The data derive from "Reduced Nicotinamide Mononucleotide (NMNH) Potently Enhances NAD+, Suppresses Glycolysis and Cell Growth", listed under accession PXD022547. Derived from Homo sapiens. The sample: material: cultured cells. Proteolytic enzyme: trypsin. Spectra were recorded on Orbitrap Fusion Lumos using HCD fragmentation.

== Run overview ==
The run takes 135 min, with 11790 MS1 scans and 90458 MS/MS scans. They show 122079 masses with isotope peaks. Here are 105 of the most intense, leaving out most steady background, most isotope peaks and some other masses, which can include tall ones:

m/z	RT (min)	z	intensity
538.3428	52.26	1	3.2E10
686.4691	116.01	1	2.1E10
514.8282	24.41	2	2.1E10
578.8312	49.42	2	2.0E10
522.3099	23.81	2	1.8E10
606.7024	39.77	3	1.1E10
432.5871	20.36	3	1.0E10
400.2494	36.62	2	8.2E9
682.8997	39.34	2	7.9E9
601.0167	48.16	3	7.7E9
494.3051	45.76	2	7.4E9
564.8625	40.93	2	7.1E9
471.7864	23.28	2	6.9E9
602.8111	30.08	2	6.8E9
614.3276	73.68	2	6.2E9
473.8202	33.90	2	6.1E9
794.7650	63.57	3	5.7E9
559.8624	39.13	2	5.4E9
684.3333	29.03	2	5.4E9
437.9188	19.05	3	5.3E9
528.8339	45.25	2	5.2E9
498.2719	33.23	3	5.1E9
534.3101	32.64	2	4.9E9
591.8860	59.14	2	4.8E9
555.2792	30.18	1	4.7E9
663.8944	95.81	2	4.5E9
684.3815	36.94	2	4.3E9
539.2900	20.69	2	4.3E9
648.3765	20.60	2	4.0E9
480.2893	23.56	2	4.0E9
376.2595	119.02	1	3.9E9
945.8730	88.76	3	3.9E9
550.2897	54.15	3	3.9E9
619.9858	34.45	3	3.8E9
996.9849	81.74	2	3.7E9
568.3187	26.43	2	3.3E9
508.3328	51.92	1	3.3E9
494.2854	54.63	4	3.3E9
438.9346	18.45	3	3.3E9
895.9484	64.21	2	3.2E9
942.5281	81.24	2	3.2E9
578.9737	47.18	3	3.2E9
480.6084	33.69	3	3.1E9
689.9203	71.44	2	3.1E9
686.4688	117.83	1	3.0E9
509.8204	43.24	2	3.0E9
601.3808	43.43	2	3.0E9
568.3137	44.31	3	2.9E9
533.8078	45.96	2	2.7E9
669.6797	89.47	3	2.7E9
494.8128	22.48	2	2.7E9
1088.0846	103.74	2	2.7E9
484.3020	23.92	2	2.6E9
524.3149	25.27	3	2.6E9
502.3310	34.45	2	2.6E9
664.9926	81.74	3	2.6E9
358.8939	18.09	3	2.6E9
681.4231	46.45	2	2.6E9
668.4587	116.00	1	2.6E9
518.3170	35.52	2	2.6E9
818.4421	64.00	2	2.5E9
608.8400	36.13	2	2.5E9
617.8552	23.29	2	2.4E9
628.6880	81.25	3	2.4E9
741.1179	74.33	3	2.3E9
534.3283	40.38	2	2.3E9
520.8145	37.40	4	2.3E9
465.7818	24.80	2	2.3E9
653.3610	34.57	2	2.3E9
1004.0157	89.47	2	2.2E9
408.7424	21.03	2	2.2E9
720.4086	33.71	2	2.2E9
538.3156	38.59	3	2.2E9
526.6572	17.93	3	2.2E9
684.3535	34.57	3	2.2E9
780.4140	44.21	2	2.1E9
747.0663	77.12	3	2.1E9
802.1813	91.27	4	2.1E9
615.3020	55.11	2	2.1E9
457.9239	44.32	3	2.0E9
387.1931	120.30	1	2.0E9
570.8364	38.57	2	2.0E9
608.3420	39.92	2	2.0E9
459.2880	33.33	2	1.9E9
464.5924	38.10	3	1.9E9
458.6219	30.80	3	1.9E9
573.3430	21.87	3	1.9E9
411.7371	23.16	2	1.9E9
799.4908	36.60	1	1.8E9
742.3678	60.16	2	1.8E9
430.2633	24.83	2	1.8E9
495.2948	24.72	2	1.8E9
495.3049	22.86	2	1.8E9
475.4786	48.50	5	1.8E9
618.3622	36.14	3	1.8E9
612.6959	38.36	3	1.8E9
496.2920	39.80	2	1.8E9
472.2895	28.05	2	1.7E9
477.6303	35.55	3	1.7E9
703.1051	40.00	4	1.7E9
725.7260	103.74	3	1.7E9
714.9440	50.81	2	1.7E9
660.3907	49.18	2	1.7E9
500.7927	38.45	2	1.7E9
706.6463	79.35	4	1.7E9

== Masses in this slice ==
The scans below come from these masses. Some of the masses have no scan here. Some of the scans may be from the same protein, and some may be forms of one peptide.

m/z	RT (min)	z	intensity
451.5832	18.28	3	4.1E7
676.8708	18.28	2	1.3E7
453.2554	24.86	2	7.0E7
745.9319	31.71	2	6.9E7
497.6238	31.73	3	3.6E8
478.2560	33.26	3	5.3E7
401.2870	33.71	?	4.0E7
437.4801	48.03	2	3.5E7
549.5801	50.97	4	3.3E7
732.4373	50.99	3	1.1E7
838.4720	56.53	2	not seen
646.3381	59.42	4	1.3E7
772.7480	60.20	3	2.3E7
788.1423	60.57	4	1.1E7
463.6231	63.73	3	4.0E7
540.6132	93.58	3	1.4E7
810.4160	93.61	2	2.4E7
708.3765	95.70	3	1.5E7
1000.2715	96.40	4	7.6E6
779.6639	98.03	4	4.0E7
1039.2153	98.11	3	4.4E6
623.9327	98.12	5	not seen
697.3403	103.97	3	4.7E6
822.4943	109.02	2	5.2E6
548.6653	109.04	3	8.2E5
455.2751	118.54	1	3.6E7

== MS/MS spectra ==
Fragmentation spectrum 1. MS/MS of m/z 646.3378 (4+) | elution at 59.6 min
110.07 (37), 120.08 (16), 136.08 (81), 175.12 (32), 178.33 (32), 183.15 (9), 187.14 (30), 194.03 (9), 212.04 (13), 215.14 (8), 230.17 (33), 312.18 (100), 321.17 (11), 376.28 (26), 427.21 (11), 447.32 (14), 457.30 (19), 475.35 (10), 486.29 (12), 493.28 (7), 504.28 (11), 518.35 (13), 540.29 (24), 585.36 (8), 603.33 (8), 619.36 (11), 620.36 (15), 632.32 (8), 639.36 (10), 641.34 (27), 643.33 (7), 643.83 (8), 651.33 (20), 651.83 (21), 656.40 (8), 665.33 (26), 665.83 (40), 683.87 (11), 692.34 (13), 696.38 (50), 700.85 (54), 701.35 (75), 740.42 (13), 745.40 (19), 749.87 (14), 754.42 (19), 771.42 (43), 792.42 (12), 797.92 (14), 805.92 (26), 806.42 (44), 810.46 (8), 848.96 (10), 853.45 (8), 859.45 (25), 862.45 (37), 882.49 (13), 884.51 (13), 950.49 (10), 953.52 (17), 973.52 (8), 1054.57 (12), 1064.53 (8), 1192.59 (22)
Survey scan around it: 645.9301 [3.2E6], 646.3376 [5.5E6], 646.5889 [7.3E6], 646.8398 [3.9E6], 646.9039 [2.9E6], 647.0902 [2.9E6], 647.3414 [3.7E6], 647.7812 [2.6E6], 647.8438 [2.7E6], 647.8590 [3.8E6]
Likeliest peptide: (+229.16)-NLYSQDNQHAPLLYGVLDHR
Est. probability: 0.99
Alternatives: nothing close
Protein: DNA-directed RNA polymerase III subunit RPC1 (POLR3A, O14802)
Peak annotations:
ion	m/z
y1	175.12
y2	312.18
y3	427.21
y4	540.29
y5	639.36
y6	696.38
y7	859.45
b2	457.30
b3	620.36
b6	950.49
b7	1064.53
b8	1192.59
b9(2+)	665.33
b10(2+)	700.85
b12(2+)	805.92
b13(2+)	862.45
b3-NH3	603.33
b10-NH3(2+)	692.34
b13-H2O(2+)	853.45
imm H	110.07
imm Y	136.08
tag ion	230.17
b9(2+) M+1	665.83
b10(2+) M+1	701.35
b12(2+) M+1	806.42

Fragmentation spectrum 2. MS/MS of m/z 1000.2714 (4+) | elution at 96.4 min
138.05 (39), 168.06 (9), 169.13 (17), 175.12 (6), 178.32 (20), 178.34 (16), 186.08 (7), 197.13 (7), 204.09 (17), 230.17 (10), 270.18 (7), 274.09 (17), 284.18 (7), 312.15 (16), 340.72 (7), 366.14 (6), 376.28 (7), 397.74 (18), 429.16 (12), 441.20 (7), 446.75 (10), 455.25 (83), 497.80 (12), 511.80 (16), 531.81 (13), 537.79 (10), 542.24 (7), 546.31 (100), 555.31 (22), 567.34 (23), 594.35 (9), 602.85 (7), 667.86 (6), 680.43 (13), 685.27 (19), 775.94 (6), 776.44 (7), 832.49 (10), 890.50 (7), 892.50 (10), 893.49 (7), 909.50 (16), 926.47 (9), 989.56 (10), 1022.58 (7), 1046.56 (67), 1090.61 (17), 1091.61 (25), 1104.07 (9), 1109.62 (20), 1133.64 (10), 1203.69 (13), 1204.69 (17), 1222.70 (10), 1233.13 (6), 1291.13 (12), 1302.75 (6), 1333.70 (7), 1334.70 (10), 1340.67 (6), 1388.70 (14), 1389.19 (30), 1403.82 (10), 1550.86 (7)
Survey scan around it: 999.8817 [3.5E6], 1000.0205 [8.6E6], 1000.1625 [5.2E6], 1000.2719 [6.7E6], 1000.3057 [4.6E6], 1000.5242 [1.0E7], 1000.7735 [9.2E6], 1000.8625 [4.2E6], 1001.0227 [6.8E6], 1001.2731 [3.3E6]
Likeliest peptide: (+229.16)-ISHLNDLSIPVDEEDPSEDIFTVLTAEEK(+229.16)QR
Est. probability: 0.99
Alternatives: nothing close
Protein: Pseudouridylate synthase 7 homolog (PUS7, Q96PZ0)
Peak annotations:
ion	m/z
y1	175.12
y6	989.56
y7	1090.61
y8	1203.69
y9	1302.75
y10	1403.82
y11	1550.86
y11(2+)	775.94
y12(2+)	832.49
y16(2+)	1046.56
y17(2+)	1104.07
y19(2+)	1233.13
y22(2+)	1388.70
b3	567.34
b3(2+)	284.18
b4	680.43
b4(2+)	340.72
b5(2+)	397.74
b6	909.50
b6(2+)	455.25
b7	1022.58
b7(2+)	511.80
b8	1109.62
b8(2+)	555.31
b9	1222.70
b6-NH3(2+)	446.75
b8-H2O	1091.61
b8-H2O(2+)	546.31
b9-H2O	1204.69
b9-H2O(2+)	602.85
b23-H2O(2+)	1389.19
internal PV-CO	169.13
internal PV	197.13
internal PVD	312.15
internal EDPS	429.16
internal PVDE	441.20
internal PSEDI	542.24
internal PVDEED	685.27
tag ion	230.17
y11(2+) M+1	776.44

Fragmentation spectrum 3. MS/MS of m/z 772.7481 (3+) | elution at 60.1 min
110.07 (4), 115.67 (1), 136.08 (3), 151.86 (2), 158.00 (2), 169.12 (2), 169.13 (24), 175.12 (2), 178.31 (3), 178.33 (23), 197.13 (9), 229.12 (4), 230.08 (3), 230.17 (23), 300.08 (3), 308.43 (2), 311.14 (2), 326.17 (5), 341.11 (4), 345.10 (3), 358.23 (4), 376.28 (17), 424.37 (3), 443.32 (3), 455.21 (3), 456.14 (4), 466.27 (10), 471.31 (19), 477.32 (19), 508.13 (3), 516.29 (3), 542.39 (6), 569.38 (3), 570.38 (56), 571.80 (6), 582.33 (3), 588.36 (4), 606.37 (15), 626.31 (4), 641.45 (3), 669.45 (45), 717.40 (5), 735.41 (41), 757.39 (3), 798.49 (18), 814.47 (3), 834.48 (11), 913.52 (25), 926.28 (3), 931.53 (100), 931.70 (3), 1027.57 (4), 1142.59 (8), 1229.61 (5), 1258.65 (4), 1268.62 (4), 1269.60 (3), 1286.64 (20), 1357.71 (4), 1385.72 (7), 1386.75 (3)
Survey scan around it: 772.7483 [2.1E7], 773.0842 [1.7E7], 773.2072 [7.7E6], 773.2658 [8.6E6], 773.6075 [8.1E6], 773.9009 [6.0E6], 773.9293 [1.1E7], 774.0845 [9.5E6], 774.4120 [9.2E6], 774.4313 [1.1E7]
Likeliest peptide: (+229.16)-GALVVEDNDSGVPVEETK(+229.16)
Est. probability: 0.99
Alternatives: nothing close
Protein: Pseudouridylate synthase 7 homolog (PUS7, Q96PZ0)
Peak annotations:
ion	m/z
y1	376.28
y2	477.32
y3	606.37
y4	735.41
y5	834.48
y6	931.53
y6(2+)	466.27
b2	358.23
b3	471.31
b4	570.38
b5	669.45
b6	798.49
b7	913.52
b8	1027.57
b9	1142.59
b10	1229.61
b11	1286.64
b12	1385.72
y3-H2O	588.36
y4-H2O	717.40
b11-H2O	1268.62
a3	443.32
a4	542.39
a11	1258.65
a12	1357.71
internal VP-CO	169.13
internal VP	197.13
internal VE	229.12
internal DN	230.08
internal PVE	326.17
internal DND	345.10
internal PVEE	455.21
tag ion	230.17

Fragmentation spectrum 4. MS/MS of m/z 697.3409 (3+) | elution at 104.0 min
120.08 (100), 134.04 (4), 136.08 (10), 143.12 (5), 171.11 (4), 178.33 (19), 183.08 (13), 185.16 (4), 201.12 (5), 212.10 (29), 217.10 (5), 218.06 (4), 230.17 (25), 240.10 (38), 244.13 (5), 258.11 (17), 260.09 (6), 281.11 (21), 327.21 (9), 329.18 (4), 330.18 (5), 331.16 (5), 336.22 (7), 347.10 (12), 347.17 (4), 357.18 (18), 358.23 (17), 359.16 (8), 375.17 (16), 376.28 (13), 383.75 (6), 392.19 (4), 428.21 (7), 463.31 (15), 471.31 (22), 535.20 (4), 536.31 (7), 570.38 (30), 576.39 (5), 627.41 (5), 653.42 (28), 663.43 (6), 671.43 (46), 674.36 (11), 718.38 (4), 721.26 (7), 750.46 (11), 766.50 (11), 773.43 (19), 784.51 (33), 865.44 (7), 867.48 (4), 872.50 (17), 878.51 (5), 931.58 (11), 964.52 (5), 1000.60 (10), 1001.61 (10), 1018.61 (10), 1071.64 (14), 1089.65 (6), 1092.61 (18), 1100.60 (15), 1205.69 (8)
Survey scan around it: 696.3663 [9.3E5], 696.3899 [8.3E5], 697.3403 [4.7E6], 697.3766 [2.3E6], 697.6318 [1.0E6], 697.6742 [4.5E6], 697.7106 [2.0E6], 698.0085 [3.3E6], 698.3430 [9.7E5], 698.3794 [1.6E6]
Likeliest peptide: (+229.16)-QLVTLFSAPNYC(+57.02)GEFD
Est. probability: 0.99
Alternatives: nothing close
Protein: Serine/threonine-protein phosphatase PP1-beta catalytic subunit (PPP1CB, P62140) (or a close relative)
Peak annotations:
ion	m/z
y1	134.04
y2	281.11
b1	358.23
b2	471.31
b3	570.38
b4	671.43
b5	784.51
b6	931.58
b7	1018.61
b8	1089.65
b4-H2O	653.42
b5-H2O	766.50
b7-H2O	1000.60
b8-H2O	1071.64
internal VT	201.12
internal PN	212.10
internal C(+57.02)G	218.06
internal C(+57.02)GE	347.10
internal PNY	375.17
internal PNYC(+57.02)	535.20
internal PNYC(+57.02)GE	721.26
imm F	120.08
imm Y	136.08
tag ion	230.17
b7-H2O M+1	1001.61

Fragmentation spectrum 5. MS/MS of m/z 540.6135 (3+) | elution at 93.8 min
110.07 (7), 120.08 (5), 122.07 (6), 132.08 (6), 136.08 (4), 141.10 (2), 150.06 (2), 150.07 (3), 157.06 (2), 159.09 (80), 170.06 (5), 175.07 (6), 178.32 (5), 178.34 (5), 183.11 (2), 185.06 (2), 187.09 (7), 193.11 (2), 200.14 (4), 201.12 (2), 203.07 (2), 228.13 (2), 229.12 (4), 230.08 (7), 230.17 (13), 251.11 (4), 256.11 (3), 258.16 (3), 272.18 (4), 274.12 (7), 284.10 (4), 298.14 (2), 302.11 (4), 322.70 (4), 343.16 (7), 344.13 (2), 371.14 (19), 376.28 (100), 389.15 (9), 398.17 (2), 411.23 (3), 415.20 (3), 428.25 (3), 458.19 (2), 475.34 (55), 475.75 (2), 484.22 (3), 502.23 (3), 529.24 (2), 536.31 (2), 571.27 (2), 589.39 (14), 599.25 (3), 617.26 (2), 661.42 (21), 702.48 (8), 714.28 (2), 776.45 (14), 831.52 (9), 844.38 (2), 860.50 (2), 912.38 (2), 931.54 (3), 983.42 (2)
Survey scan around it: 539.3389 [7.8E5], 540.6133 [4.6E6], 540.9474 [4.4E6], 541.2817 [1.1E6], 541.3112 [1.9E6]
Likeliest peptide: DSWLDNIDWVK(+229.16)
Est. probability: 0.99
Alternatives: nothing close
Protein: CD2 antigen cytoplasmic tail-binding protein 2 (CD2BP2, O95400)
Peak annotations:
ion	m/z
y1	376.28
y2	475.34
y3	661.42
y4	776.45
b2	203.07
b3	389.15
b4	502.23
b5	617.26
b7	844.38
y3-NH3(2+)	322.70
b2-H2O	185.06
b3-H2O	371.14
b4-H2O	484.22
b5-H2O	599.25
b6-NH3	714.28
a2	175.07
internal NI-CO	200.14
internal LD-CO	201.12
internal NI	228.13
internal LD	229.12
internal DN	230.08
internal SW-H2O	256.11
internal SW	274.12
internal DW	302.11
internal LDN	343.16
internal WLD	415.20
internal DNID	458.19
internal WLDN	529.24
imm W	159.09
tag ion	230.17

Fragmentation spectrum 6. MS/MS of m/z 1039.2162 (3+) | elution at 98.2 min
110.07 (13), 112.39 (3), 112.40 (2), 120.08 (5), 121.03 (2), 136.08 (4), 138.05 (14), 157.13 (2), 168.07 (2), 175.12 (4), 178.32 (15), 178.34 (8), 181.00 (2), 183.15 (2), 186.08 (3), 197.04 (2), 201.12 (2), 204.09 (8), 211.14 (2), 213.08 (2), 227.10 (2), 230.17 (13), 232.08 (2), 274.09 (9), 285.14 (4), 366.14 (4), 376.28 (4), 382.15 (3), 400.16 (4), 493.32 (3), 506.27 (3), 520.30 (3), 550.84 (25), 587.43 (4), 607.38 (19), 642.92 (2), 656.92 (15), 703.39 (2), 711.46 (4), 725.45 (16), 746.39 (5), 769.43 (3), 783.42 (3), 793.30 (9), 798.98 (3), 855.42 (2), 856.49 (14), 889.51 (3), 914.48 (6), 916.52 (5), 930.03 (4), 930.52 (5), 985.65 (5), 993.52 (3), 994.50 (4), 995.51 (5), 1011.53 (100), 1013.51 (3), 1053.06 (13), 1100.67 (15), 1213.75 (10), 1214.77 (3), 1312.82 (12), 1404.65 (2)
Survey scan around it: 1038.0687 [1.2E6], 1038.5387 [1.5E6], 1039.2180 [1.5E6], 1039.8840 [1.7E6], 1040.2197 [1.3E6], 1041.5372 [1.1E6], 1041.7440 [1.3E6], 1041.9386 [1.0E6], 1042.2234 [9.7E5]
Likeliest peptide: (+229.16)-K(+229.16)LGIDDLVHFDFMDPPAPETLMR
Est. probability: 0.99
Alternatives: nothing close
Protein: ATP-dependent RNA helicase DHX15 (DHX15, O43143)
Peak annotations:
ion	m/z
y1	175.12
y6	746.39
y8	914.48
y9	1011.53
y9(2+)	506.27
y12	1404.65
b1	587.43
b5	985.65
b5(2+)	493.32
b6	1100.67
b6(2+)	550.84
b7	1213.75
b7(2+)	607.38
b8	1312.82
b8(2+)	656.92
b9(2+)	725.45
b10(2+)	798.98
b11(2+)	856.49
b12(2+)	930.03
b14(2+)	1053.06
y9-H2O	993.52
y9-NH3	994.50
internal PE	227.10
internal HF	285.14
internal HFD	400.16
imm H	110.07
imm F	120.08
tag ion	230.17
b12(2+) M+1	930.52

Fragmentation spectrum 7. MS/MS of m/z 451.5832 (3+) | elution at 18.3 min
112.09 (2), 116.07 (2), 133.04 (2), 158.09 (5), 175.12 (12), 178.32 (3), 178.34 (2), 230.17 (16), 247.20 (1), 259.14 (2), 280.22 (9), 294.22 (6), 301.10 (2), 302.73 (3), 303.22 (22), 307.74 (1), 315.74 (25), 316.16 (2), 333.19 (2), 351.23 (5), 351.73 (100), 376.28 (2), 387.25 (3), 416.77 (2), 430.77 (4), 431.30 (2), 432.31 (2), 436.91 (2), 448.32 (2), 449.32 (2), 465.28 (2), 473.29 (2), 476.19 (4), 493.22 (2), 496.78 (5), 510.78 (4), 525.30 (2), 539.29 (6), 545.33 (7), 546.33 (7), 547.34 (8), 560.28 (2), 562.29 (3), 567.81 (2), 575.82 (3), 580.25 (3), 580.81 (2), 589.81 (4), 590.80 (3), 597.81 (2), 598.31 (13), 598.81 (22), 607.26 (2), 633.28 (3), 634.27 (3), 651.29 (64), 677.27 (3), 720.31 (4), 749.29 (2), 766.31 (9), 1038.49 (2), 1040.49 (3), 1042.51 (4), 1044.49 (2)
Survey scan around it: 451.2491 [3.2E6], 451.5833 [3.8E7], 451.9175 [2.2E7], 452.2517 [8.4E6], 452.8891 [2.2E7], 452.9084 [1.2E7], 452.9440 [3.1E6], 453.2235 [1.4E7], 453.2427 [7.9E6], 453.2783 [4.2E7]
Likeliest peptide: (+229.16)-K(+229.16)N(+0.98)ASC(+57.02)GTR
Est. probability: 0.99
Alternatives: nothing close
Protein: Protein transport protein Sec61 subunit beta (SEC61B, P60468)
Peak annotations:
ion	m/z
y1	175.12
y3	333.19
y4	493.22
y5	580.25
y6	651.29
y7	766.31
b1(2+)	294.22
b2(2+)	351.73
b3(2+)	387.25
b4(2+)	430.77
b5(2+)	510.78
b6(2+)	539.29
y1-NH3	158.09
y2-NH3	259.14
y3-NH3	316.16
y4-NH3	476.19
y6-H2O	633.28
y6-NH3	634.27
y7-NH3	749.29
b7-H2O(2+)	580.81
imm R-NH3	112.09
imm C(cam)	133.04
tag ion	230.17

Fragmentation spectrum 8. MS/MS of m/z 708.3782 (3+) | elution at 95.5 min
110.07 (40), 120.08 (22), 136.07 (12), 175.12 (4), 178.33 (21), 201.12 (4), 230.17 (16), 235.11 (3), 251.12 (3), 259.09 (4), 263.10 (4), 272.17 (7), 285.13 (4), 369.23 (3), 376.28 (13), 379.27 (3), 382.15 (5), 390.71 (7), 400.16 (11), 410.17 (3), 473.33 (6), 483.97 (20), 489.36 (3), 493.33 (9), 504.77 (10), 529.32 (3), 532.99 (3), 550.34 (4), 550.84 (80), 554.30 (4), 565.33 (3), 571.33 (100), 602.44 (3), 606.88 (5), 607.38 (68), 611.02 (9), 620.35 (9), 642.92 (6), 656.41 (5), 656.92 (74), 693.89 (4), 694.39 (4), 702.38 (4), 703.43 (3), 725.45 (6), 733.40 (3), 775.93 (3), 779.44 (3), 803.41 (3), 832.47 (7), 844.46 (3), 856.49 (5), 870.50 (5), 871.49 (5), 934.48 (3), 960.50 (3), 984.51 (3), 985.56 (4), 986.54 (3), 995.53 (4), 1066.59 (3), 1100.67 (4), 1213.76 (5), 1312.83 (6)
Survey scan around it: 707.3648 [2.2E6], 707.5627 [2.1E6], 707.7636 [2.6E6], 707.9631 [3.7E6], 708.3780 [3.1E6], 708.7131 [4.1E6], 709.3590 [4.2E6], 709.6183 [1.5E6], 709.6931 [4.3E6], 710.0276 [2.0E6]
Against scan 6, this peptide measures about 992.51 Da lighter. The peaks in common include that scan's b6, b6(2+), b7, b7(2+), b8, b8(2+), b9(2+) and b11(2+).
Likeliest peptide: (+229.16)-K(+229.16)LGIDDLVHFDFMD
Est. probability: 0.98
Alternatives: nothing close
Protein: ATP-dependent RNA helicase DHX15 (DHX15, O43143)
Peak annotations:
ion	m/z
b3(2+)	379.27
b5(2+)	493.33
b6	1100.67
b6(2+)	550.84
b7	1213.76
b7(2+)	607.38
b8	1312.83
b8(2+)	656.92
b9(2+)	725.45
b11(2+)	856.49
b13-H2O(2+)	986.54
parent-H2O(3+)	702.38
internal FD-CO	235.11
internal FD	263.10
internal HF	285.13
internal HFD	400.16
internal FDF	410.17
imm H	110.07
imm F	120.08
tag ion	230.17

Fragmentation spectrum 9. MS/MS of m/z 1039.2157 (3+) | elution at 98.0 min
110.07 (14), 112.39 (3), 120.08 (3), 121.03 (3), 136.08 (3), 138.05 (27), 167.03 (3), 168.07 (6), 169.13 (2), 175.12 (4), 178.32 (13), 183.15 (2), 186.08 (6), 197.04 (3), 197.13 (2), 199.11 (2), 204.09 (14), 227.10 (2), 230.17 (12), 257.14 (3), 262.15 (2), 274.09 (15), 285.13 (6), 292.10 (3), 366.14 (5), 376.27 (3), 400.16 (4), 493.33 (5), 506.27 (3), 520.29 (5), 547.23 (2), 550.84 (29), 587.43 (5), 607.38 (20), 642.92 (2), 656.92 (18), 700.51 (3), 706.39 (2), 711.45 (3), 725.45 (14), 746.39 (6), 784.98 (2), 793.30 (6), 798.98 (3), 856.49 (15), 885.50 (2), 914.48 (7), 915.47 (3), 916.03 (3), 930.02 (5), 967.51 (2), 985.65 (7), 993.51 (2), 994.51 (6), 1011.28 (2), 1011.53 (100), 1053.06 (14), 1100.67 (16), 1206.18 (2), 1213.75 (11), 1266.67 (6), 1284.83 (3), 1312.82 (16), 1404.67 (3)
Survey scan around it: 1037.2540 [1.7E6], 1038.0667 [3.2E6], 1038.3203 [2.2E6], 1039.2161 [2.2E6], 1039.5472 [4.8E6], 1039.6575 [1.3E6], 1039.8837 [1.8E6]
Same precursor as scan 6 and at about the same time. Shared peaks include scan 6's b12(2+), b14(2+), y1, y6, y8, y9, y9(2+) and y12.
Likeliest peptide: (+229.16)-K(+229.16)LGIDDLVHFDFMDPPAPETLMR
Est. probability: 0.99
Alternatives: nothing close
Protein: ATP-dependent RNA helicase DHX15 (DHX15, O43143)
Peak annotations:
ion	m/z
y1	175.12
y4	520.29
y6	746.39
y8	914.48
y9	1011.53
y9(2+)	506.27
y12	1404.67
b1	587.43
b2	700.51
b5	985.65
b5(2+)	493.33
b6	1100.67
b6(2+)	550.84
b7	1213.75
b7(2+)	607.38
b8	1312.82
b8(2+)	656.92
b9(2+)	725.45
b10(2+)	798.98
b11(2+)	856.49
b12(2+)	930.02
b14(2+)	1053.06
y9-NH3	994.51
a8	1284.83
internal PE-CO	199.11
internal PE	227.10
internal HF-CO	257.14
internal HF	285.13
internal HFD	400.16
internal HFDF	547.23
imm H	110.07
imm F	120.08
tag ion	230.17

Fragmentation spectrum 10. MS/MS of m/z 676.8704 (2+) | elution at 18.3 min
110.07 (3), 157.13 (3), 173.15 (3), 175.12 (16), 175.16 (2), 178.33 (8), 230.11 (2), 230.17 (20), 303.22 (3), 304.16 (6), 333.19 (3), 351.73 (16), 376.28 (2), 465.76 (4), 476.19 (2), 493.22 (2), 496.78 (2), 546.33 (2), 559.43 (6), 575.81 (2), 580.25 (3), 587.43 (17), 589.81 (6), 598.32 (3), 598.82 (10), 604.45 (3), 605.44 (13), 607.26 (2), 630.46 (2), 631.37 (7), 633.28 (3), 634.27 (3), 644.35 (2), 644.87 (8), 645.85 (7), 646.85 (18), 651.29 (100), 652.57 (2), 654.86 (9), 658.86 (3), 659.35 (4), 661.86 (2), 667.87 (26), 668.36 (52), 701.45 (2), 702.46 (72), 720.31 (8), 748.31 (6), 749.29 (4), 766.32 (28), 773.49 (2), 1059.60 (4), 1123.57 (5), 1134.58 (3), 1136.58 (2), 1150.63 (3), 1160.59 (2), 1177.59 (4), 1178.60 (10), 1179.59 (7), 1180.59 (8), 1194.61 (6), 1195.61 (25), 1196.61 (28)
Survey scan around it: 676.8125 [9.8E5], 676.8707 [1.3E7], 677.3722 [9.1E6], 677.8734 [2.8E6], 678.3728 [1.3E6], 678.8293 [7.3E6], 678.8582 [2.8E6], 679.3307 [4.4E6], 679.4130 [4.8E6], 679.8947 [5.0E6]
Same neutral mass as scan 7, at another charge and at about the same time. Shared peaks include scan 7's y1, y3, y4, y5, y6 and y7.
Likeliest peptide: (+229.16)-K(+229.16)N(+0.98)ASC(+57.02)GTR
Est. probability: 0.99
Alternatives: nothing close
Protein: Protein transport protein Sec61 subunit beta (SEC61B, P60468)
Peak annotations:
ion	m/z
y1	175.12
y3	333.19
y4	493.22
y5	580.25
y6	651.29
y7	766.32
b1	587.43
b2	702.46
b3	773.49
b7(2+)	589.81
y4-NH3	476.19
y6-H2O	633.28
y6-NH3	634.27
y7-H2O	748.31
y7-NH3	749.29
a1	559.43
parent-H2O(2+)	667.87
parent-NH3(2+)	668.36
tag ion	230.17

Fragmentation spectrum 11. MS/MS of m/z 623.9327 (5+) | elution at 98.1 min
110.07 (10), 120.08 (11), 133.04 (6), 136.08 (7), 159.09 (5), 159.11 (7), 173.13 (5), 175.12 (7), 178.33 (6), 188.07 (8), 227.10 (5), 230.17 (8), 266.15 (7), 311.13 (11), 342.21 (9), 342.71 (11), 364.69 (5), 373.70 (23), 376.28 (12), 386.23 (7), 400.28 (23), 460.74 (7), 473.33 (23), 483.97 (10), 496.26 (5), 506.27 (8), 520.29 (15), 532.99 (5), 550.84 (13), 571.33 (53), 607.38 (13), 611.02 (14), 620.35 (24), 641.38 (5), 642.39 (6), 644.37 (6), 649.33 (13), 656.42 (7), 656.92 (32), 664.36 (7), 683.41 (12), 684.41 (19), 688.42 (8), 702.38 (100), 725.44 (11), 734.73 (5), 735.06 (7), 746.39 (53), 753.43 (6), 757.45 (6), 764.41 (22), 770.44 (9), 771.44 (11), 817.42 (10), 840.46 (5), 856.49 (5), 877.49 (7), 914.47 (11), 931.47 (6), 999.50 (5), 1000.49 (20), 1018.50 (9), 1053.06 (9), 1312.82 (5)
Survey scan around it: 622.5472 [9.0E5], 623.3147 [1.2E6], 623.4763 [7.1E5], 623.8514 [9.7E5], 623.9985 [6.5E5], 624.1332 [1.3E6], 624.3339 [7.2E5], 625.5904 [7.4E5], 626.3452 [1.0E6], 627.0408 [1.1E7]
Same neutral mass as scan 6, in a different charge state and at about the same time. Recurring here: scan 6's b8(2+), b9(2+), b11(2+), b14(2+), y1, y6, y8 and y9(2+).
Likeliest peptide: (+229.16)-K(+229.16)LGIDDLVHFDFMDPPAPETLMR
Est. probability: 0.99
Alternatives: nothing close
Protein: ATP-dependent RNA helicase DHX15 (DHX15, O43143)
Peak annotations:
ion	m/z
y1	175.12
y4	520.29
y5	649.33
y6	746.39
y6(2+)	373.70
y7	817.42
y8	914.47
y9(2+)	506.27
b6(2+)	550.84
b7(2+)	607.38
b8	1312.82
b8(2+)	656.92
b9(2+)	725.44
b9(3+)	483.97
b10(3+)	532.99
b11(2+)	856.49
b11(3+)	571.33
b12(3+)	620.35
b14(2+)	1053.06
b14(3+)	702.38
b15(3+)	734.73
y6-H2O(2+)	364.69
internal PE	227.10
internal PPA	266.15
imm H	110.07
imm F	120.08
tag ion	230.17
b15(3+) M+1	735.06

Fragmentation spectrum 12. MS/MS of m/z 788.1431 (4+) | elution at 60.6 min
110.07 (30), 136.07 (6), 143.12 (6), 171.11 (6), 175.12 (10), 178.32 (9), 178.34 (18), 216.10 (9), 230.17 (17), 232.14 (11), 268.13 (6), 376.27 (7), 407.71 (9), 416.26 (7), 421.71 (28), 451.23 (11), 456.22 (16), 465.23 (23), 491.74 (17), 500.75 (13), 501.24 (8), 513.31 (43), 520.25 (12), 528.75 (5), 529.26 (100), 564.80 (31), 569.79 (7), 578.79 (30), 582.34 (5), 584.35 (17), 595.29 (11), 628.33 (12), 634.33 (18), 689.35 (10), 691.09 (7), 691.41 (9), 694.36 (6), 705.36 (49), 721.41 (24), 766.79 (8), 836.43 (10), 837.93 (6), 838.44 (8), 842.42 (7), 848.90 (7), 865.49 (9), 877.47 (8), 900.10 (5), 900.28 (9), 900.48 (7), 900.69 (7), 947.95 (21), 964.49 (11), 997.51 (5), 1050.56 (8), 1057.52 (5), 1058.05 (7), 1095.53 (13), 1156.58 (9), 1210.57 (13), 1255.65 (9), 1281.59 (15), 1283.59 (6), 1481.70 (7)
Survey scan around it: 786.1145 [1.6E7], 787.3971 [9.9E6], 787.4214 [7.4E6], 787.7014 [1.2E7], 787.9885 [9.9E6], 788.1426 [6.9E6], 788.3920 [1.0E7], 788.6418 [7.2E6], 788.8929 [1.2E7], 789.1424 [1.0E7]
Likeliest peptide: (+229.16)-MC(+57.02)LAHSAGVVPTSQSLADMQDHAPAIGR
Est. probability: 0.99
Alternatives: nothing close
Protein: Proteasome adapter and scaffold protein ECM29 (ECPAS, Q5VYK3)
Peak annotations:
ion	m/z
y1	175.12
y2	232.14
y4	416.26
y5	513.31
y6	584.35
y7	721.41
y8	836.43
y9	964.49
y10	1095.53
y11	1210.57
y12	1281.59
y14	1481.70
y16(2+)	848.90
y18(2+)	947.95
b3	634.33
b4	705.36
b5	842.42
b5(2+)	421.71
b6(2+)	465.23
b7(2+)	500.75
b8	1057.52
b8(2+)	529.26
b9	1156.58
b9(2+)	578.79
b10	1255.65
b10(2+)	628.33
b22(2+)	1283.59
b6-H2O(2+)	456.22
b7-H2O(2+)	491.74
b8-H2O(2+)	520.25
b9-H2O(2+)	569.79
internal IG-CO	143.12
internal IG	171.11
internal SQ	216.10
imm H	110.07
tag ion	230.17

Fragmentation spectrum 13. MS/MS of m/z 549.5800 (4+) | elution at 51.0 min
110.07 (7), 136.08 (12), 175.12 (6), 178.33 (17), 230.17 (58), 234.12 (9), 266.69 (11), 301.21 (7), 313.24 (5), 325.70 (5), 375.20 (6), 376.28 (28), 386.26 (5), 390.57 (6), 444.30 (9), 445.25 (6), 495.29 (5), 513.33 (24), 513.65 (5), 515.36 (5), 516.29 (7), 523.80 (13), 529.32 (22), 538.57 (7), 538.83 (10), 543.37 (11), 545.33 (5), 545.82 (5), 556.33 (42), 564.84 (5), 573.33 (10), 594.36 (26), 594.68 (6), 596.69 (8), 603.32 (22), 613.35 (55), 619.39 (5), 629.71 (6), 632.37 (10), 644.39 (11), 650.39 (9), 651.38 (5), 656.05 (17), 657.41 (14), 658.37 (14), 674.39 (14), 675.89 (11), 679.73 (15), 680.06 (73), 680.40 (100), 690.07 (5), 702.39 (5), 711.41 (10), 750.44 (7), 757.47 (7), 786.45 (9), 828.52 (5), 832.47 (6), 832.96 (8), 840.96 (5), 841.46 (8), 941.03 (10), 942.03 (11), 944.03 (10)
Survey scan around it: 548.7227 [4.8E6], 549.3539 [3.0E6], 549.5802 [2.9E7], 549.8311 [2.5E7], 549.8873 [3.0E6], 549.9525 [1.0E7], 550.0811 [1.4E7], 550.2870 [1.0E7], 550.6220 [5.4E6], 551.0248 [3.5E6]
Likeliest peptide: (+229.16)-ALDEATK(+229.16)YALERK(+229.16)
Est. probability: 0.99
Alternatives: nothing close
Protein: Medium-chain specific acyl-CoA dehydrogenase, mitochondrial (ACADM, P11310)
Peak annotations:
ion	m/z
y1	376.28
y2(2+)	266.69
y10(3+)	556.33
y11(3+)	594.68
y12(3+)	632.37
b1	301.21
b3	529.32
b7(2+)	594.36
b8(2+)	675.89
b9(2+)	711.41
b11(2+)	832.47
y2-NH3	515.36
y3-NH3	644.39
y4-NH3	757.47
y5-NH3	828.52
parent-NH3(4+)	545.33
imm Y	136.08
tag ion	230.17
b11(2+) M+1	832.96
Likely interfering peptide: (+229.16)-LTVNEAVK(+229.16)EGVVGPELHHK(+229.16) (5+), giving b2 444.30, b3 543.37, y3 650.39, b4 657.41, b5 786.45

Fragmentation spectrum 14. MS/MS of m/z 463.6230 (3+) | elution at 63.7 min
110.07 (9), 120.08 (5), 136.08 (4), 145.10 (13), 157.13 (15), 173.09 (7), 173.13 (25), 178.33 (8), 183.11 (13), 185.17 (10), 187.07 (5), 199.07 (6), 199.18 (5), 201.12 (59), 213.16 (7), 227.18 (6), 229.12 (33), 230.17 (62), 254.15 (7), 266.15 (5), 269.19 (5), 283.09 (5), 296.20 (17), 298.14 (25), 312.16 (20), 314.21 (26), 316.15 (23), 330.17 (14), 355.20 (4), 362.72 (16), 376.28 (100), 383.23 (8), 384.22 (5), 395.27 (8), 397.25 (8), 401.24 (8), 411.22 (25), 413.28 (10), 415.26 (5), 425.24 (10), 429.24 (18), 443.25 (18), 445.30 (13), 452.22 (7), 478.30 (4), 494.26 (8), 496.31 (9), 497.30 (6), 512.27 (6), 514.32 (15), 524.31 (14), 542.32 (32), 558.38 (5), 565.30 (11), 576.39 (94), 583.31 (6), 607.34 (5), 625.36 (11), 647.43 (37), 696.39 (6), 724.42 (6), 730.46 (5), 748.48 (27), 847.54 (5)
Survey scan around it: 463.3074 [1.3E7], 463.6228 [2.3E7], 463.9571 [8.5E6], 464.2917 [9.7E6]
Likeliest peptide: VESLLVTAISK(+229.16)
Est. probability: 0.99
Alternatives: nothing close
Protein: ATP-dependent RNA helicase DHX15 (DHX15, O43143)
Peak annotations:
ion	m/z
y1	376.28
y3	576.39
y4	647.43
y5	748.48
y6	847.54
b2	229.12
b3	316.15
b4	429.24
b5	542.32
y2-H2O	445.30
y3-H2O	558.38
y5-H2O	730.46
b3-H2O	298.14
b4-H2O	411.22
b5-H2O	524.31
b7-H2O	724.42
a2	201.12
a4	401.24
a5	514.32
internal TA-CO	145.10
internal TA	173.09
internal LV-CO	185.17
internal LL-CO	199.18
internal LV	213.16
internal LL	227.18
internal SLL-H2O	296.20
internal ESL-H2O	312.16
internal SLL	314.21
internal ESL	330.17
internal SLLV	413.28
internal ESLL	443.25
tag ion	230.17

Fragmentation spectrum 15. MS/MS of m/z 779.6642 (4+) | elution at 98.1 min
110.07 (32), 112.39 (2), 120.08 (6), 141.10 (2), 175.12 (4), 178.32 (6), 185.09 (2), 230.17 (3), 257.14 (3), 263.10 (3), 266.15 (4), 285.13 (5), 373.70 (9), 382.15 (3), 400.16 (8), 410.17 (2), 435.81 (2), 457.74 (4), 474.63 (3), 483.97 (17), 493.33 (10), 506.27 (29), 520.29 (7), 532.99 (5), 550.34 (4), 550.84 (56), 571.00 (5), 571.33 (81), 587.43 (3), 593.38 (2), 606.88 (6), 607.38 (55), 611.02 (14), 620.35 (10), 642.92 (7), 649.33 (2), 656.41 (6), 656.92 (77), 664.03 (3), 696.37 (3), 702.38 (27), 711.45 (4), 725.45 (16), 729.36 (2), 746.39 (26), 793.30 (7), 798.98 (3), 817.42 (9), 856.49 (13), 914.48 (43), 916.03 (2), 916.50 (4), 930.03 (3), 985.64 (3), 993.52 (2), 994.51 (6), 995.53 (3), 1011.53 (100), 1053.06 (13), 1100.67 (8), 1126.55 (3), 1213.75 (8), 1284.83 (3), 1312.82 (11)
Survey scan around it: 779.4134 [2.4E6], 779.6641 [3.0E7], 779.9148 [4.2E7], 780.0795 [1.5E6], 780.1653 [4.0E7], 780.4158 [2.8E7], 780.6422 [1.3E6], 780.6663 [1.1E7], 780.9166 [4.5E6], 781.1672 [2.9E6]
The same neutral mass as scan 11, at another charge and at about the same time. Recurring here: that scan's y1, y4, y5, y6, y6(2+), y7, y8 and y9(2+).
Likeliest peptide: (+229.16)-K(+229.16)LGIDDLVHFDFMDPPAPETLMR
Est. probability: 0.99
Alternatives: nothing close
Protein: ATP-dependent RNA helicase DHX15 (DHX15, O43143)
Peak annotations:
ion	m/z
y1	175.12
y4	520.29
y5	649.33
y6	746.39
y6(2+)	373.70
y7	817.42
y8	914.48
y8(2+)	457.74
y9	1011.53
y9(2+)	506.27
y10	1126.55
b1	587.43
b4(2+)	435.81
b5	985.64
b5(2+)	493.33
b6	1100.67
b6(2+)	550.84
b7	1213.75
b7(2+)	607.38
b8	1312.82
b8(2+)	656.92
b9(2+)	725.45
b9(3+)	483.97
b10(2+)	798.98
b10(3+)	532.99
b11(2+)	856.49
b11(3+)	571.33
b12(2+)	930.03
b12(3+)	620.35
b13(3+)	664.03
b14(2+)	1053.06
b14(3+)	702.38
y6-NH3	729.36
y9-H2O	993.52
y9-NH3	994.51
a8	1284.83
internal HF-CO	257.14
internal FD	263.10
internal PPA	266.15
internal HF	285.13
internal HFD	400.16
internal FDF	410.17
imm H	110.07
imm F	120.08
tag ion	230.17

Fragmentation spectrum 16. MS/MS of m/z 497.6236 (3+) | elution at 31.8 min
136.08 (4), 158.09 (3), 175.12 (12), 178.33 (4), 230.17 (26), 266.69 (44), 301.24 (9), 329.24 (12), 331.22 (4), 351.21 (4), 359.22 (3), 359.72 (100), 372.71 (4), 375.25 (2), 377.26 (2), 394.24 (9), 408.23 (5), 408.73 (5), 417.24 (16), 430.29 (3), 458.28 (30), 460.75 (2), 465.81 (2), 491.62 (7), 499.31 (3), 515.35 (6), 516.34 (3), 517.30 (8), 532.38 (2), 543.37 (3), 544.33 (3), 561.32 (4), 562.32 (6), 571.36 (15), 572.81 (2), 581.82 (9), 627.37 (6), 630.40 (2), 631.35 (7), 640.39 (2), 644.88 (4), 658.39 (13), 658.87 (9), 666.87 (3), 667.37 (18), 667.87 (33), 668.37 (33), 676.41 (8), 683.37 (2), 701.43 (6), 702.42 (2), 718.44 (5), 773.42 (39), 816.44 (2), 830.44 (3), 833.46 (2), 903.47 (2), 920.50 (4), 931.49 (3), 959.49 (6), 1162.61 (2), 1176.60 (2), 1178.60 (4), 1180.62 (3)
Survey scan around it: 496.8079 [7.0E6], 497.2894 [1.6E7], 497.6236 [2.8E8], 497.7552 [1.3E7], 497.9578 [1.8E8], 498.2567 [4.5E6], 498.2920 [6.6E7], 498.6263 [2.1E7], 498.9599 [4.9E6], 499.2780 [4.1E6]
Likeliest peptide: (+229.16)-DLLFWVALER
Est. probability: 0.95
Alternatives: nothing close
Protein: C-type lectin domain family 14 member A (CLEC14A, Q86T13)
Peak annotations:
ion	m/z
y1	175.12
y6	773.42
y7	920.50
y7(2+)	460.75
y8(2+)	517.30
b2	458.28
b3	571.36
b4	718.44
y1-NH3	158.09
y7-NH3	903.47
a2	430.29
a3	543.37
parent-H2O(3+)	491.62
tag ion	230.17

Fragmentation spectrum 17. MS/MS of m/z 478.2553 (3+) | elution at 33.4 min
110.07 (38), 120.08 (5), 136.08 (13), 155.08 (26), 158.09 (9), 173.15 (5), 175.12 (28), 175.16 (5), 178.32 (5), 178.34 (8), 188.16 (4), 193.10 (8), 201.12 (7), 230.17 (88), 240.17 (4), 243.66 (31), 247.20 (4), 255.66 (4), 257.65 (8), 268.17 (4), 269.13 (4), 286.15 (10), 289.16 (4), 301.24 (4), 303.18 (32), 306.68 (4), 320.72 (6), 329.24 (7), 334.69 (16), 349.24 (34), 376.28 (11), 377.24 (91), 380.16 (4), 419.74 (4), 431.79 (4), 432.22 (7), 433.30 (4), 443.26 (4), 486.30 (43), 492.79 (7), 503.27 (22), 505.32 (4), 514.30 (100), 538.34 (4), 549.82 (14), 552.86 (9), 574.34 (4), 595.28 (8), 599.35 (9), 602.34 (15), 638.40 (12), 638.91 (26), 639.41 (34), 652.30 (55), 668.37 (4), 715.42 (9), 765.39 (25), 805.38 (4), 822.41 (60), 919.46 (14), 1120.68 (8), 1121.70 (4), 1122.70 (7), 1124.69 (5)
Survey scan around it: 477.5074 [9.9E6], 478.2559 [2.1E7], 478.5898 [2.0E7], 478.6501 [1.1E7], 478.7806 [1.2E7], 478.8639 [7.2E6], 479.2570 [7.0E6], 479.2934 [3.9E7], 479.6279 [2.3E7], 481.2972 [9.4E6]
Likeliest peptide: (+229.16)-FHPGLGYEQR
Est. probability: 0.99
Alternatives: nothing close
Protein: Prostaglandin F2 receptor negative regulator (PTGFRN, Q9P2B2)
Peak annotations:
ion	m/z
y1	175.12
y2	303.18
y3	432.22
y4	595.28
y5	652.30
y6	765.39
y7	822.41
y8	919.46
b1	377.24
b2	514.30
b2(2+)	257.65
b4	668.37
b4(2+)	334.69
b6(2+)	419.74
y1-NH3	158.09
y2-NH3	286.15
y7-NH3	805.38
a1	349.24
a2	486.30
internal PG	155.08
internal PGL	268.17
imm H	110.07
imm F	120.08
imm Y	136.08
tag ion	230.17

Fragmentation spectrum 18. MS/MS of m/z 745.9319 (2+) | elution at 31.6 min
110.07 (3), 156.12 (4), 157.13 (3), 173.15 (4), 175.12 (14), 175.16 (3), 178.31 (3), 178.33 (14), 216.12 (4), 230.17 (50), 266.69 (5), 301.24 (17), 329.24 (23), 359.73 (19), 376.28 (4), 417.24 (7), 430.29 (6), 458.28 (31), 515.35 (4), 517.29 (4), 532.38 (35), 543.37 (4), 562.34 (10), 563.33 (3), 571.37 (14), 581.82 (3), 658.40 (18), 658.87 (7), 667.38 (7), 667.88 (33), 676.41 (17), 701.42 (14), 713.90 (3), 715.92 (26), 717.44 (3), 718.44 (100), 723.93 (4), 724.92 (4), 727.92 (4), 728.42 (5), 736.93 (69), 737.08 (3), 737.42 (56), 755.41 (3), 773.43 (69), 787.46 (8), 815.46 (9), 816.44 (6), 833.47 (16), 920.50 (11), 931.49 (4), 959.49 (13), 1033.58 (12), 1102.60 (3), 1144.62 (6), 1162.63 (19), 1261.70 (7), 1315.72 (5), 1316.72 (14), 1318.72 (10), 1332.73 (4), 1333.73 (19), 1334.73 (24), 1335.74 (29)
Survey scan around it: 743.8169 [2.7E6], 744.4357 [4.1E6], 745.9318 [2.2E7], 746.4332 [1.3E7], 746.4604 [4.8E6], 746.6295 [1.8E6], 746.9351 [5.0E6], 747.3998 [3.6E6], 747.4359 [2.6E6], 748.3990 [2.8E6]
The same neutral mass as scan 16, at another charge and at about the same time. Shared peaks include that scan's b2, b3, b4, y1, y6, y7 and y8(2+).
Likeliest peptide: (+229.16)-DLLFWVALER
Est. probability: 0.85
Alternatives: other, probability 0.15
Protein: C-type lectin domain family 14 member A (CLEC14A, Q86T13)
Peak annotations:
ion	m/z
y1	175.12
y3	417.24
y6	773.43
y7	920.50
y8	1033.58
y8(2+)	517.29
b2	458.28
b3	571.37
b4	718.44
b9	1316.72
y6-H2O	755.41
a2	430.29
a3	543.37
parent-H2O(2+)	736.93
parent-NH3(2+)	737.42
tag ion	230.17

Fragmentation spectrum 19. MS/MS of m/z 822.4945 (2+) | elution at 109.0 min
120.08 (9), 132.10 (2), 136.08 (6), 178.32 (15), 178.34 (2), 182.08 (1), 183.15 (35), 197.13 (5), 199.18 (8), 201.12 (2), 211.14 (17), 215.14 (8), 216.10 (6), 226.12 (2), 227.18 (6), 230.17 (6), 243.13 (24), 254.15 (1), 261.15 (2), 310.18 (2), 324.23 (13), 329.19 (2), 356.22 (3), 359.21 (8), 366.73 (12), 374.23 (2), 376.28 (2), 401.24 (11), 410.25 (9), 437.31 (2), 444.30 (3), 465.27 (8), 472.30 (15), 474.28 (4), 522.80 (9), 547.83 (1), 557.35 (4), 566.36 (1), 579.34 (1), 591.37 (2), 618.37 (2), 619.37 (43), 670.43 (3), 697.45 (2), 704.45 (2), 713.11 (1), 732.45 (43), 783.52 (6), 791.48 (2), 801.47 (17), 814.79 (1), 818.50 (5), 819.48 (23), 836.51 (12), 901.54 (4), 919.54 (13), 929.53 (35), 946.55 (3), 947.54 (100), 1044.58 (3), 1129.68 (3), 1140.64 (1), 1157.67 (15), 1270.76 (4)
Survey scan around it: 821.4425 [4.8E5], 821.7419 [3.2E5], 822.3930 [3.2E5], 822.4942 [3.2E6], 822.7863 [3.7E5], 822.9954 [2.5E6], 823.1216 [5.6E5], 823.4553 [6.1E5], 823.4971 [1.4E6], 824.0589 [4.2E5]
Likeliest peptide: (+229.16)-EIFLSQPILLEL
Est. probability: 0.99
Alternatives: nothing close
Protein: Serine/threonine-protein phosphatase PP1-beta catalytic subunit (PPP1CB, P62140) (or a close relative)
Peak annotations:
ion	m/z
y1	132.10
y2	261.15
y3	374.23
y6	697.45
b1	359.21
b2	472.30
b3	619.37
b4	732.45
b5	819.48
b6	947.54
b7	1044.58
b8	1157.67
b9	1270.76
y2-H2O	243.13
y3-H2O	356.22
b5-H2O	801.47
b6-H2O	929.53
b8-NH3	1140.64
a2	444.30
a3	591.37
a6	919.54
a8	1129.68
internal PI-CO	183.15
internal IL-CO	199.18
internal LS	201.12
internal PI	211.14
internal SQ	216.10
internal QP	226.12
internal IL	227.18
internal PIL	324.23
internal PILL	437.31
internal PILLE	566.36
imm F	120.08
tag ion	230.17

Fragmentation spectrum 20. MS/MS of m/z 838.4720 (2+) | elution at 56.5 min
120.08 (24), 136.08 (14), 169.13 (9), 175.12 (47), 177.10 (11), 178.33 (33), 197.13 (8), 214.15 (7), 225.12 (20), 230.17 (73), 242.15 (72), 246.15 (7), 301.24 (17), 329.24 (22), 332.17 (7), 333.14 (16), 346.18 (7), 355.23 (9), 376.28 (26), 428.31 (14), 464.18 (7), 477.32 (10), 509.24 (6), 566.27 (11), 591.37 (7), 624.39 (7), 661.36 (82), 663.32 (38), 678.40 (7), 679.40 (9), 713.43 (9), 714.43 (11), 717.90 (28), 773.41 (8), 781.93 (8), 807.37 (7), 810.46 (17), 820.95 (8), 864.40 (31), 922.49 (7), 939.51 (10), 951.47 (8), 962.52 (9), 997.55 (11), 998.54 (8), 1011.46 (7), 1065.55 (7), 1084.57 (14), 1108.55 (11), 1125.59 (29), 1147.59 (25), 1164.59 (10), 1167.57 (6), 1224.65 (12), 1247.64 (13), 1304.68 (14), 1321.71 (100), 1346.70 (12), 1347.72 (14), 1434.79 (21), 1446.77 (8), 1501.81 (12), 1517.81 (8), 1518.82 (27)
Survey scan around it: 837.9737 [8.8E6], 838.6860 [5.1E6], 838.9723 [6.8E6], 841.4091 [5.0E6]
Likeliest peptide: LQLPVWEYK(+229.16)DR
Est. probability: 0.99
Alternatives: nothing close
Protein: ATP-dependent RNA helicase DHX15 (DHX15, O43143)
Peak annotations:
ion	m/z
y1	175.12
y4	810.46
y5	939.51
y6	1125.59
y7	1224.65
y8	1321.71
y8(2+)	661.36
y9	1434.79
y9(2+)	717.90
y10(2+)	781.93
b2	242.15
b3	355.23
b10	1501.81
y5-NH3	922.49
y8-NH3	1304.68
y10-NH3(2+)	773.41
b2-NH3	225.12
a2	214.15
internal PV-CO	169.13
internal PV	197.13
imm Y	136.08
tag ion	230.17

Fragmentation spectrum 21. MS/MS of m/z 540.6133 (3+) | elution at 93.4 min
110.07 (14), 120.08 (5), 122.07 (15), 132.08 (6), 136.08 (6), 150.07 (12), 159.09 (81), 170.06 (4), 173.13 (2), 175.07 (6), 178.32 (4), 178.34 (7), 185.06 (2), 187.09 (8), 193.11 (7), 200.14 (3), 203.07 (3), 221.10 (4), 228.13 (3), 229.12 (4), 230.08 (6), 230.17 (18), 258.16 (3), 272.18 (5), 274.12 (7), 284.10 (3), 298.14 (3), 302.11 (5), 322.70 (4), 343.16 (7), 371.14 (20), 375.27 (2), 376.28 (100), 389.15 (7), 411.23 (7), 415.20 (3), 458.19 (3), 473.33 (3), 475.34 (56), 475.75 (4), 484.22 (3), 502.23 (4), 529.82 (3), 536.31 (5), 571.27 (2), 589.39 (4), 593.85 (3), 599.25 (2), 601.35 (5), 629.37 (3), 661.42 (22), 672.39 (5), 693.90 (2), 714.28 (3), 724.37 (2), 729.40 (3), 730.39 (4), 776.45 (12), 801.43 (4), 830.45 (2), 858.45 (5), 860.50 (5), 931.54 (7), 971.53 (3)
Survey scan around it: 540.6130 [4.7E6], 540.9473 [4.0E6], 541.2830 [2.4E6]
The same precursor as scan 5 and at about the same time. Shared peaks include that scan's b2, b3, b4, y1, y2, y3 and y4.
Likeliest peptide: DSWLDNIDWVK(+229.16)
Est. probability: 0.99
Alternatives: nothing close
Protein: CD2 antigen cytoplasmic tail-binding protein 2 (CD2BP2, O95400)
Peak annotations:
ion	m/z
y1	376.28
y2	475.34
y3	661.42
y4	776.45
b2	203.07
b3	389.15
b4	502.23
y3-NH3(2+)	322.70
b2-H2O	185.06
b3-H2O	371.14
b4-H2O	484.22
b5-H2O	599.25
b6-NH3	714.28
a2	175.07
internal NI-CO	200.14
internal NI	228.13
internal LD	229.12
internal DN	230.08
internal SW	274.12
internal DW	302.11
internal LDN	343.16
internal WLD	415.20
internal DNID	458.19
imm W	159.09
tag ion	230.17

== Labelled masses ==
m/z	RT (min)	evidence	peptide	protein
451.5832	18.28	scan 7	(+229.16)-K(+229.16)N(+0.98)ASC(+57.02)GTR	SEC61B
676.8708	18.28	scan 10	(+229.16)-K(+229.16)N(+0.98)ASC(+57.02)GTR	SEC61B
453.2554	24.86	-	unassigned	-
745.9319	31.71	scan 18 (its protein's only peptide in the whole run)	(+229.16)-DLLFWVALER	CLEC14A (rests on one peptide)
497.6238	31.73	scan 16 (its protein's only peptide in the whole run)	(+229.16)-DLLFWVALER	CLEC14A (rests on one peptide)
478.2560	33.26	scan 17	(+229.16)-FHPGLGYEQR	PTGFRN
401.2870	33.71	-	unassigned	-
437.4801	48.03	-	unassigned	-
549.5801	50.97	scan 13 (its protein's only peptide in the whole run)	(+229.16)-ALDEATK(+229.16)YALERK(+229.16)	ACADM (rests on one peptide)
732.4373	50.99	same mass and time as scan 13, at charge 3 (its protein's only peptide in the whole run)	(+229.16)-ALDEATK(+229.16)YALERK(+229.16)	ACADM (rests on one peptide)
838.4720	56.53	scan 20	LQLPVWEYK(+229.16)DR	DHX15
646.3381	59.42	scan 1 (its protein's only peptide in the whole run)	(+229.16)-NLYSQDNQHAPLLYGVLDHR	POLR3A (rests on one peptide)
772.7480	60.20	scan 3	(+229.16)-GALVVEDNDSGVPVEETK(+229.16)	PUS7
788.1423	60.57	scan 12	(+229.16)-MC(+57.02)LAHSAGVVPTSQSLADMQDHAPAIGR	ECPAS
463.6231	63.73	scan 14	VESLLVTAISK(+229.16)	DHX15
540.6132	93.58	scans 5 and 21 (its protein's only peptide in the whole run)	DSWLDNIDWVK(+229.16)	CD2BP2 (rests on one peptide)
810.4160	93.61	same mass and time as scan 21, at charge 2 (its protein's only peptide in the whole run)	DSWLDNIDWVK(+229.16)	CD2BP2 (rests on one peptide)
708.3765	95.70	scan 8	(+229.16)-K(+229.16)LGIDDLVHFDFMD	DHX15
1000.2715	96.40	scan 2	(+229.16)-ISHLNDLSIPVDEEDPSEDIFTVLTAEEK(+229.16)QR	PUS7
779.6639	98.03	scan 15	(+229.16)-K(+229.16)LGIDDLVHFDFMDPPAPETLMR	DHX15
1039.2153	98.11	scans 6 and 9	(+229.16)-K(+229.16)LGIDDLVHFDFMDPPAPETLMR	DHX15
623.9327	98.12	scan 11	(+229.16)-K(+229.16)LGIDDLVHFDFMDPPAPETLMR	DHX15
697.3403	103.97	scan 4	(+229.16)-QLVTLFSAPNYC(+57.02)GEFD	PPP1CB (or a close relative)
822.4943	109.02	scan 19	(+229.16)-EIFLSQPILLEL	PPP1CB (or a close relative)
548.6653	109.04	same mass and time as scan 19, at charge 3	(+229.16)-EIFLSQPILLEL	PPP1CB (or a close relative)
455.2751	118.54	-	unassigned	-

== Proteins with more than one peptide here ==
- Scans 2 and 3: 2 peptides of Pseudouridylate synthase 7 homolog (PUS7, Q96PZ0). These scans cover residues 14-31 and 148-178 of its 661 residues.
- Scans 4 and 19: 2 peptides of Serine/threonine-protein phosphatase PP1-beta catalytic subunit (PPP1CB, P62140). These scans cover residues 43-54 and 261-276 of its 327 residues. Each could also come from a close relative.
- Scans 6, 8, 9, 11, 14, 15 and 20: 4 peptides of ATP-dependent RNA helicase DHX15 (DHX15, O43143). These scans cover residues 135-145, 453-463 and 516-538 of its 795 residues.